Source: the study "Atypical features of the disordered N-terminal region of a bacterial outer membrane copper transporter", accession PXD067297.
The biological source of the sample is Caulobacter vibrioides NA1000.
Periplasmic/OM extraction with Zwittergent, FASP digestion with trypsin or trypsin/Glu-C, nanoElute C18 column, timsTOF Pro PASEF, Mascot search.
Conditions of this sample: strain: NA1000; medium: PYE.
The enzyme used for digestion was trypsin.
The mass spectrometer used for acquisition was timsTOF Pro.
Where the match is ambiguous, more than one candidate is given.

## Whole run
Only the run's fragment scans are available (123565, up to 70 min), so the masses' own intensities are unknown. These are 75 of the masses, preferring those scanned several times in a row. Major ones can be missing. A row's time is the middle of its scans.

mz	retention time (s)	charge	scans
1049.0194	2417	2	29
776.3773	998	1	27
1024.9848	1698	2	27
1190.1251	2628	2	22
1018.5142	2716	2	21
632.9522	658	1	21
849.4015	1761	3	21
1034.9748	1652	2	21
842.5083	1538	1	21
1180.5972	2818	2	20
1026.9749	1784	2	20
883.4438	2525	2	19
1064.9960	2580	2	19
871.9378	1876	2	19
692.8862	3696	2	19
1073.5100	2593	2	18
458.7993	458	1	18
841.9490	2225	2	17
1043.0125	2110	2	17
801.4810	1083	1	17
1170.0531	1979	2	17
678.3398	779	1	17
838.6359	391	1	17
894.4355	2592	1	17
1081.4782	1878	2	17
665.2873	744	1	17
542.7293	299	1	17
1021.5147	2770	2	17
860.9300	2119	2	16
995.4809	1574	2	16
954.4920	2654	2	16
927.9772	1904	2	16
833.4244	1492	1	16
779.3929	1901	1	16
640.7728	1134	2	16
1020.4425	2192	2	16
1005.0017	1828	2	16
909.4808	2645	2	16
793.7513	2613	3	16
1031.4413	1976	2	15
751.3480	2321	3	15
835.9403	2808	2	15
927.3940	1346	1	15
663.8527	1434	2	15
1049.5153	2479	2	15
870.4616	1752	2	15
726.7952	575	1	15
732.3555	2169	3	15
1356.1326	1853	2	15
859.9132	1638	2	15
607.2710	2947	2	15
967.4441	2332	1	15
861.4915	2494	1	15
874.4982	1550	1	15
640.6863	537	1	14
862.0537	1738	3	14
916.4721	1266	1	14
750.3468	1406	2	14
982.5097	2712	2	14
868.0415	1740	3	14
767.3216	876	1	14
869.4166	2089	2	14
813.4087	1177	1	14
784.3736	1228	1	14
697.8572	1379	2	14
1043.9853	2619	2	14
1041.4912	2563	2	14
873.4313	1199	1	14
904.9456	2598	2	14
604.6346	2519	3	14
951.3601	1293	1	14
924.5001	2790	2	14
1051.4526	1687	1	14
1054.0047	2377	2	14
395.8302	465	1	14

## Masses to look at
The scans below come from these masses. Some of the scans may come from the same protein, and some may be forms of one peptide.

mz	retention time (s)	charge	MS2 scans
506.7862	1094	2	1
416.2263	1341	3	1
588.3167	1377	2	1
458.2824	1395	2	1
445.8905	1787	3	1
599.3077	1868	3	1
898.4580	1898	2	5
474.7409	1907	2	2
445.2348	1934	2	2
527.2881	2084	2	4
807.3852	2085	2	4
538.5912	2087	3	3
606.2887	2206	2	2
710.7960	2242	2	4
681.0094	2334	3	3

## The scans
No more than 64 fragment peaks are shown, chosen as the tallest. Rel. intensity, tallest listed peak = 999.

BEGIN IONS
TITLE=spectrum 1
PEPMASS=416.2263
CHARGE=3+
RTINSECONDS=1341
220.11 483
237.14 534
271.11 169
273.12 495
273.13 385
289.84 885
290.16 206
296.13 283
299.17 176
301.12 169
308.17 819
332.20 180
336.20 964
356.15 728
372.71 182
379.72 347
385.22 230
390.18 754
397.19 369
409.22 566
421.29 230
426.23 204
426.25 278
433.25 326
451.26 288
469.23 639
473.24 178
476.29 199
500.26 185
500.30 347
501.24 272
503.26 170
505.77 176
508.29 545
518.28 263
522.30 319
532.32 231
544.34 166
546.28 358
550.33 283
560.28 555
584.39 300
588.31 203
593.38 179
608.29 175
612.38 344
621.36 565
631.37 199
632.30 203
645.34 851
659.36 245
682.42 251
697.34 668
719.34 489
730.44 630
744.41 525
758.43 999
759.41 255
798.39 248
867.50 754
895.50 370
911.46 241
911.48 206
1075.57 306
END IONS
Peak labels:
mz,ion
237.14,b2
308.17,internal HGL
336.20,b3
372.71,b7++
390.18,y3
409.22,internal LTHG
503.26,y4
505.77,y9++
532.32,b5-H2O
550.33,b5
560.28,y5
697.34,y6
744.41,b7
798.39,y7
911.48,y8
Peptide call: VHVLTHGLHYA (prob. 99%)

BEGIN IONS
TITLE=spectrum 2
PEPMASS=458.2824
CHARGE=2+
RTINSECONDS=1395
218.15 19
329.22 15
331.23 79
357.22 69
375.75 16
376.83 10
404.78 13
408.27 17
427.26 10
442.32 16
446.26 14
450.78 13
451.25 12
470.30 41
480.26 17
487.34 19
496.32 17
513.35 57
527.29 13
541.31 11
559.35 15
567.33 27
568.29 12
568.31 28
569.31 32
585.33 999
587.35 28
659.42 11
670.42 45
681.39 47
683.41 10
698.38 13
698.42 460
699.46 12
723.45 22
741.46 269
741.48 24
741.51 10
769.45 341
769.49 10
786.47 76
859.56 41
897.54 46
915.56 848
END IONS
Peak labels:
mz,ion
218.15,y2
329.22,a3
331.23,y3
357.22,b3
446.26,y4
470.30,b4
567.33,b5-H2O
568.31,b5-NH3
585.33,b5
670.42,a6
681.39,b6-NH3
698.42,b6
741.46,y7-H2O
769.45,b7
915.56,precursor
Peptide call: RTVIDLAK (prob. 50%); RTVIDIAK (prob. 50%)
I/L variants: identical fragment masses.

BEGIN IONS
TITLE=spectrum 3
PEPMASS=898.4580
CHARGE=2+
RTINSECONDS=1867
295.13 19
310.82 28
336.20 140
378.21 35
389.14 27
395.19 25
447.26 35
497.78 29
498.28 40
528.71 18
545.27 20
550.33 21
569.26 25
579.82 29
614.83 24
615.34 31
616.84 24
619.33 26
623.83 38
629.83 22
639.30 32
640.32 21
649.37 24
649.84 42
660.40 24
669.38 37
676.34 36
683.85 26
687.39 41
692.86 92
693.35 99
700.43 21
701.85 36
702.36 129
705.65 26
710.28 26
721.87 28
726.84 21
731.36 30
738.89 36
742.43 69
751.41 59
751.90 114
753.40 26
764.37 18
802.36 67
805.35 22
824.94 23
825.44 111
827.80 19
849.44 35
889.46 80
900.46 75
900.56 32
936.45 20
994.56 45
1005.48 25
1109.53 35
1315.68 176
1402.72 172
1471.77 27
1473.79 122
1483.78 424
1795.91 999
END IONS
Relative to scan 1, the neutral mass is about 549.24 Da heavier. Shared peaks include scan 1's b3 and b5. Shifted by that mass: that scan's y5 to 1109.53 (y10 here).
Peak labels:
mz,ion
295.13,y2
336.20,b3
497.78,b9++
550.33,b5
614.83,b11++
615.34,b11++ iso1
639.30,y6
669.38,b6-H2O
687.39,b6
692.86,b13-H2O++
751.41,b14++
802.36,y7
824.94,b15++
889.46,precursor-H2O++
994.56,b9
1109.53,y10
1315.68,b12
1402.72,b13
1483.78,b14-H2O
1795.91,precursor
Peptide call: VHVLTHGLHYASSVFE (prob. 99%)

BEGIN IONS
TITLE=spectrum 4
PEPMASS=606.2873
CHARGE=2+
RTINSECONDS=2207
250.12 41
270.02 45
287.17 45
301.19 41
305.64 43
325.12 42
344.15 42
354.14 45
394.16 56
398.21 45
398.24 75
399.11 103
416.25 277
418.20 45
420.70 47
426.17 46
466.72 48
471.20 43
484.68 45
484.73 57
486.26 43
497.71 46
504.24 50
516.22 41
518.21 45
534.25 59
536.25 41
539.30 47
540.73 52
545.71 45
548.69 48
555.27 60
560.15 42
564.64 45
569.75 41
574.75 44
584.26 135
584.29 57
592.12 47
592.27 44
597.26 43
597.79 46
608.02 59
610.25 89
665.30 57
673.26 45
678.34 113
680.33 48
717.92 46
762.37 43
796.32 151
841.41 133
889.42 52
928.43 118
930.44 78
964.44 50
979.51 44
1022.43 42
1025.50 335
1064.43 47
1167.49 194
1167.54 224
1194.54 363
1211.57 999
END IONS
Peak labels:
mz,ion
301.19,y3-H2O
398.24,y4-H2O
416.25,y4
426.17,internal YFD
504.24,y9-H2O++
516.22,b4-H2O
597.79,precursor-NH3++
610.25,internal PSYFD
678.34,y6
796.32,b6
841.41,y7
928.43,y8
964.44,b8
1025.50,y9
1211.57,precursor
Peptide call: WPSYFDPATK (prob. 99%)

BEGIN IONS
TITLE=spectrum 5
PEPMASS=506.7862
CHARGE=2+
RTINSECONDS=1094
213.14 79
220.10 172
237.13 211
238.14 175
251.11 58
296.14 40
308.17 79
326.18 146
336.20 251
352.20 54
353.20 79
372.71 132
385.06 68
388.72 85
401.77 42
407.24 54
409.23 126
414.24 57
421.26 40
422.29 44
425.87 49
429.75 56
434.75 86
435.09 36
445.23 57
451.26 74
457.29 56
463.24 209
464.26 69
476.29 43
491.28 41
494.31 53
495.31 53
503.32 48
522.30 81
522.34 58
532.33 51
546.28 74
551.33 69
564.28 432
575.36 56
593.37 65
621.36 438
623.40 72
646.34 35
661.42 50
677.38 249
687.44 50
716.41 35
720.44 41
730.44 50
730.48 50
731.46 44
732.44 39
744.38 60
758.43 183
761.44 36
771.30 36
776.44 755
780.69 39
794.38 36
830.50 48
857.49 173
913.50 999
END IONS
Compared with scan 1, this peptide measures about 234.10 Da lighter. The peaks in common include scan 1's b2, b3 and b7++. Moved by the same mass, divided by the ion's charge: scan 1's y5 to 326.18 (y3 here), y6 to 463.24 (y4 here), y7 to 564.28 (y5 here), y8 to 677.38 (y6 here), y9++ to 388.72 (y7++ here).
Peak labels:
mz,ion
237.13,b2
308.17,y3-H2O
326.18,y3
336.20,b3
372.71,b7++
388.72,y7++
445.23,y4-H2O
463.24,y4
532.33,b5-H2O
546.28,y5-H2O
564.28,y5
677.38,y6
758.43,y7-H2O
776.44,y7
857.49,b8
913.50,y8
Peptide call: VHVLTHGLH (prob. 99%)

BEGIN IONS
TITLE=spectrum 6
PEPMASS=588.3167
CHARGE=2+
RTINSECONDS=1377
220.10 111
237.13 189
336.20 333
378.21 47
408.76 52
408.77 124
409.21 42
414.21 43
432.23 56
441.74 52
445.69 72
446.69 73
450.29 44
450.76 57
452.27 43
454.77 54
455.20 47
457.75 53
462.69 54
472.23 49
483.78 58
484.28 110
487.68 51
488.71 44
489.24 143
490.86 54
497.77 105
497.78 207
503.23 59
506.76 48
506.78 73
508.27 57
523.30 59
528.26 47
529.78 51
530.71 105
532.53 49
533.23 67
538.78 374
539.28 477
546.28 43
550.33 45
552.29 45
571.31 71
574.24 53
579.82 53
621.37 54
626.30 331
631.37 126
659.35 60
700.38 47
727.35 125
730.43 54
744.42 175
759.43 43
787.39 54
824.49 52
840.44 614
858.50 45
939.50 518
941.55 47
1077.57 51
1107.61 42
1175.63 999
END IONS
Against scan 1, the neutral mass is about 71.04 Da lighter. The peaks in common include that scan's b2, b3, b5 and b7. Moved by the same mass: scan 1's y4 to 432.23 (y3 here), y5 to 489.24 (y4 here), y6 to 626.30 (y5 here), y7 to 727.35 (y6 here), y8 to 840.44 (y7 here).
Peak labels:
mz,ion
237.13,b2
336.20,b3
432.23,y3
489.24,y4
497.78,b9++
529.78,y9-H2O++
538.78,y9++
539.28,y9++ iso1
550.33,b5
626.30,y5
727.35,y6
744.42,b7
840.44,y7
939.50,y8
1175.63,precursor
Peptide call: VHVLTHGLHY (prob. 99%)

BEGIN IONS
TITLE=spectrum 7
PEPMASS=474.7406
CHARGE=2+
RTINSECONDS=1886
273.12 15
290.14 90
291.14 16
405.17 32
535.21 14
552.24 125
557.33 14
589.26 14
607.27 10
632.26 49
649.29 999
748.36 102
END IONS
Peak labels:
mz,ion
273.12,y2-NH3
290.14,y2
405.17,y3
535.21,y4-NH3
552.24,y4
632.26,y5-NH3
649.29,y5
748.36,y6
Peptide call: SLVPFDDR (prob. 99%)

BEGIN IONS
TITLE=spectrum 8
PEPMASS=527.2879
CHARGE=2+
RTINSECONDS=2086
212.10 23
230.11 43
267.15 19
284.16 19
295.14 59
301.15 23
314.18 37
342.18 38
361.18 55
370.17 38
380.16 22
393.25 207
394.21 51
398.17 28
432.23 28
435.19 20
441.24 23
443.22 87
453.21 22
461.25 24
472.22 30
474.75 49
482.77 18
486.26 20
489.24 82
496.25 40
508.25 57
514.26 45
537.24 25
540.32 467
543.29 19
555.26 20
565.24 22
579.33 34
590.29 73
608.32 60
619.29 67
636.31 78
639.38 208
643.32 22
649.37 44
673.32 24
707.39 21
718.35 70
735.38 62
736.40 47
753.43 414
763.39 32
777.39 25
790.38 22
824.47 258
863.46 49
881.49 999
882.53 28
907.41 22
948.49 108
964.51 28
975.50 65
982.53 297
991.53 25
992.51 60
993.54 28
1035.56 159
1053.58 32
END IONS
Peak labels:
mz,ion
212.10,b3-H2O
230.11,b3
301.15,b4
342.18,internal GANV
393.25,y3
394.21,internal VFF
398.17,b5-NH3
441.24,y8++
482.77,y9-H2O++
486.26,a6
496.25,b6-H2O
508.25,internal NVFF
514.26,b6
540.32,y4
639.38,y5
643.32,b7-H2O
736.40,y6-NH3
753.43,y6
790.38,b8-H2O
824.47,y7
881.49,y8
964.51,y9-H2O
982.53,y9
1053.58,precursor
Peptide call: ATGANVFFVK (prob. 99%)

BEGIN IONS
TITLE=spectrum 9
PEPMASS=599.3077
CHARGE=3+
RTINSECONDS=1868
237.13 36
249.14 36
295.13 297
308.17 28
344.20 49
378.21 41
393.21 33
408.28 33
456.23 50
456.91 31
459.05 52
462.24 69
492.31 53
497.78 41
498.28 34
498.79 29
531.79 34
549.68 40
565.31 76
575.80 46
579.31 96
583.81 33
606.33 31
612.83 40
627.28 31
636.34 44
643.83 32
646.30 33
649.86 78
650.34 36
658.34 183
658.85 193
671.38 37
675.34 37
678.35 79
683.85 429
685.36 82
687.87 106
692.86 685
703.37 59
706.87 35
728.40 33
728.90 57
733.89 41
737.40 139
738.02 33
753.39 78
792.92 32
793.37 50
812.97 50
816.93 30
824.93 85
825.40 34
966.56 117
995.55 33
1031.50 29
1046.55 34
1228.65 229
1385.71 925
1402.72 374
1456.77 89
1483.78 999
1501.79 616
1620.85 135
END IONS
Same neutral mass as scan 3, at another charge and at about the same time. The peaks in common include that scan's b9++, b13, b15++ and y2.
Peak labels:
mz,ion
237.13,b2
295.13,y2
308.17,internal HGL
344.20,b6++
497.78,b9++
579.31,b10++
658.34,b12++
658.85,b12++ iso1
692.86,b13-H2O++
824.93,b15++
1228.65,b11
1402.72,b13
1483.78,b14-H2O
1501.79,b14
Peptide call: VHVLTHGLHYASSVFE (prob. 99%)

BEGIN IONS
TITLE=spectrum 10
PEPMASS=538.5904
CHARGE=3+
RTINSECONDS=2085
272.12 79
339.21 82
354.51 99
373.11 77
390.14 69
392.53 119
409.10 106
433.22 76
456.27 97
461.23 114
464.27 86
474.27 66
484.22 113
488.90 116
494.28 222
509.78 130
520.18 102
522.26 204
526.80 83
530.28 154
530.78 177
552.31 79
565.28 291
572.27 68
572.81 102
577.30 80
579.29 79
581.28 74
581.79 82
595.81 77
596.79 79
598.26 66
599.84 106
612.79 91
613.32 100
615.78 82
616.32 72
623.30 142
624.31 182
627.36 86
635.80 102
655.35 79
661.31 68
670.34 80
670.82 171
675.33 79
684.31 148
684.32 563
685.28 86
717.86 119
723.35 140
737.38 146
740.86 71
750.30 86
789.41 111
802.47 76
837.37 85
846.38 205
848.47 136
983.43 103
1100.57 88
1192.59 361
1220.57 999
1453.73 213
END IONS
Peak labels:
mz,ion
522.26,b5
530.78,b10++
598.26,internal PKPDC[Carbamidomethyl]
623.30,b6
675.33,b12-H2O++
684.32,b12++
740.86,b13++
848.47,b8
1220.57,b11
Peptide call: DGVLHTPKPDC[Carbamidomethyl]FLD (prob. 98%)

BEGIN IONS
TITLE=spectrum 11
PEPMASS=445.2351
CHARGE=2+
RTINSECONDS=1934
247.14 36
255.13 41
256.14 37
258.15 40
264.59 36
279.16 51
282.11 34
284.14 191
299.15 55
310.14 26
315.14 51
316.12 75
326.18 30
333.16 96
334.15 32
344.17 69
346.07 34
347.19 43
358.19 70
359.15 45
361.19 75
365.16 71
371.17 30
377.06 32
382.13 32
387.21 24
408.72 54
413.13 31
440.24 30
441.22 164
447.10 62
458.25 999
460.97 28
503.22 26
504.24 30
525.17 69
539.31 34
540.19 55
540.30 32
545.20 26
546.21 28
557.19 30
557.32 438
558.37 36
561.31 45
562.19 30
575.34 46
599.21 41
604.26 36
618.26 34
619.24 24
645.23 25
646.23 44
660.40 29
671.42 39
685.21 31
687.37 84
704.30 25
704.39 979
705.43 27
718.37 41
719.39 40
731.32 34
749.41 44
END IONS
Peak labels:
mz,ion
247.14,internal FV
256.14,internal PW-CO
279.16,y4++
284.14,internal PW
315.14,b3-H2O
316.12,b3-NH3
333.16,b3
344.17,y2-NH3
361.19,y2
440.24,y3-H2O
441.22,y3-NH3
458.25,y3
539.31,y4-H2O
540.30,y4-NH3
557.32,y4
704.39,y5
Peptide call: GQFVPWR (prob. 95%)

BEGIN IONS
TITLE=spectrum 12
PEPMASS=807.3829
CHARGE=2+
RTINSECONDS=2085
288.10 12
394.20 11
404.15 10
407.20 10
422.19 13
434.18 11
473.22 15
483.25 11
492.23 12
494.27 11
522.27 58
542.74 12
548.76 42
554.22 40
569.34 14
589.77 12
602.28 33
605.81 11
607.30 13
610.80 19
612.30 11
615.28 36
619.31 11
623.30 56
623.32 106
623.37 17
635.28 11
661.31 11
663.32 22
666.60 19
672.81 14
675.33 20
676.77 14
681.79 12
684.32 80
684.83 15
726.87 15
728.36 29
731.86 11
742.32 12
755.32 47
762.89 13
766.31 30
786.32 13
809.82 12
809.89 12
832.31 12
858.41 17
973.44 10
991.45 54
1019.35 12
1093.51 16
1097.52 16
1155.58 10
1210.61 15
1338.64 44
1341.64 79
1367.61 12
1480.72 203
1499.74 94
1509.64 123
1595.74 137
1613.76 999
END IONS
Same neutral mass as scan 10, at another charge and at about the same time. Shared peaks include that scan's b5, b6 and b12++.
Peak labels:
mz,ion
394.20,y3
494.27,a5
522.27,b5
554.22,y4
602.28,b11-NH3++
610.80,b11++
615.28,y10++
623.32,b6
663.32,y11-NH3++
675.33,b12-H2O++
684.32,b12++
731.86,b13-H2O++
766.31,y6
973.44,y8-H2O
991.45,y8
1480.72,b13
1613.76,precursor
Peptide call: DGVLHTPKPDC[Carbamidomethyl]FLD (prob. 99%)

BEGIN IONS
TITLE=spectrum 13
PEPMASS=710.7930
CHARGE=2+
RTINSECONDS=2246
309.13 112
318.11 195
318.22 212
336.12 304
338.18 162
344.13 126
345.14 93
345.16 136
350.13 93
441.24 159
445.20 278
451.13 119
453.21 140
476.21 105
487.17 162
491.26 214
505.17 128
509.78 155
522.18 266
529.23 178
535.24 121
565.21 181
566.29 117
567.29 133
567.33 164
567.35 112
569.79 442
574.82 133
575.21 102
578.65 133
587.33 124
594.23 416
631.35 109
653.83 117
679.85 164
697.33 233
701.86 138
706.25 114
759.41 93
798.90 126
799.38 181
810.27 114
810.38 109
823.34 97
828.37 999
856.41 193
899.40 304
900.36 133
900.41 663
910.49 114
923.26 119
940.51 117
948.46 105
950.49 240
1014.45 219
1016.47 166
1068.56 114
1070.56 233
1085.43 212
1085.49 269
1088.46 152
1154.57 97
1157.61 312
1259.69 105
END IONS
Peak labels:
mz,ion
318.11,b3-H2O
336.12,b3
338.18,y2
350.13,internal YAD
453.21,y3
522.18,b5
566.29,y4
575.21,b6-H2O
697.33,y5
706.25,b7-H2O
810.38,y6-H2O
828.37,y6
899.40,y7
1014.45,y8
1085.49,y9
Peptide call: DGYADAMMLDYR (prob. 99%)

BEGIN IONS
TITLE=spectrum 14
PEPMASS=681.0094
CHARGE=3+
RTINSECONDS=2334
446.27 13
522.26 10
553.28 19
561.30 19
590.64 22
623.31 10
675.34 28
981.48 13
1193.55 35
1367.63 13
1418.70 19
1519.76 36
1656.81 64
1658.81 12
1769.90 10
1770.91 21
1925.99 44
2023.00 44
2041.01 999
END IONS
Relative to scan 12, this peptide measures about 427.26 Da heavier. The peaks in common include that scan's b5 and b6. Moved by the same mass: scan 12's y4 to 981.48 (y8 here), y6 to 1193.55 (y10 here), y8 to 1418.70 (y12 here).
Peak labels:
mz,ion
446.27,y4
522.26,b5
561.30,y5
590.64,y15+++
623.31,b6
675.34,precursor-NH3+++
981.48,y8
1193.55,y10
1367.63,b12
1418.70,y12
1519.76,y13
1656.81,y14
1769.90,y15
1770.91,y15 iso1
1925.99,y17
2041.01,precursor
Peptide call: DGVLHTPKPDC[Carbamidomethyl]FLDGITR (prob. 99%)

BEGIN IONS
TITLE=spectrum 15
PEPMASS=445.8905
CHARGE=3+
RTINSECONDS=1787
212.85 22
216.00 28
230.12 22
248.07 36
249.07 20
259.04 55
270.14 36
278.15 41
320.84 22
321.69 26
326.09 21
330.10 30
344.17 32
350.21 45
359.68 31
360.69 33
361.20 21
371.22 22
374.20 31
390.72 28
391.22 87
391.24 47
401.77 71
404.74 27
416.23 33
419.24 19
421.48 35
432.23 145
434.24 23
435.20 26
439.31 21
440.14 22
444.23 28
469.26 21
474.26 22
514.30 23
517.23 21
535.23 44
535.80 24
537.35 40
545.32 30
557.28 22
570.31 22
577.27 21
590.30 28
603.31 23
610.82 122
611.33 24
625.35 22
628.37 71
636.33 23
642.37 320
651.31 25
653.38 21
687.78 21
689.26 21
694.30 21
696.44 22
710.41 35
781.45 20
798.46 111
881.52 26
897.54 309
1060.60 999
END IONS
Peak labels:
mz,ion
248.07,a2
321.69,y5++
344.17,y2-NH3
361.20,y2
391.22,y6-NH3++
419.24,internal YVR
432.23,y3
545.32,y4
610.82,y9++
625.35,y5-NH3
642.37,y5
694.30,b5
781.45,y6-NH3
798.46,y6
897.54,y7
1060.60,y8
Peptide call: DC[Carbamidomethyl]YVRPIAWR (prob. 99%)

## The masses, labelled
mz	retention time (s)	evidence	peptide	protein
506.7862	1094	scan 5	VHVLTHGLH	ilvE
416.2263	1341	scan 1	VHVLTHGLHYA	ilvE
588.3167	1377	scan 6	VHVLTHGLHY	ilvE
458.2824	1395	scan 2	RTVIDLAK (I or L uncertain)	ilvE
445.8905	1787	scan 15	DC[Carbamidomethyl]YVRPIAWR	ilvE
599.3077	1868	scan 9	VHVLTHGLHYASSVFE	ilvE
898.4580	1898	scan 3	VHVLTHGLHYASSVFE	ilvE
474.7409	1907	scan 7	SLVPFDDR	ilvE
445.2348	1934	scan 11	GQFVPWR	ilvE
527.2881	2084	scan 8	ATGANVFFVK	ilvE
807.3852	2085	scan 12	DGVLHTPKPDC[Carbamidomethyl]FLD	ilvE
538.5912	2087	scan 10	DGVLHTPKPDC[Carbamidomethyl]FLD	ilvE
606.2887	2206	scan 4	WPSYFDPATK	ilvE
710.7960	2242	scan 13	DGYADAMMLDYR	ilvE
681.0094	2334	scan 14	DGVLHTPKPDC[Carbamidomethyl]FLDGITR	ilvE

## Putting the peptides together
- Scans 1, 2, 3, 4, 5, 6, 7, 8, 9, 10, 11, 12, 13, 14 and 15: 13 peptides of Branched-chain-amino-acid aminotransferase (ilvE, A0A0H3CB77). These scans cover residues 2-9, 17-23, 27-42, 94-103, 126-135, 177-188 and 194-229 of its 296 residues.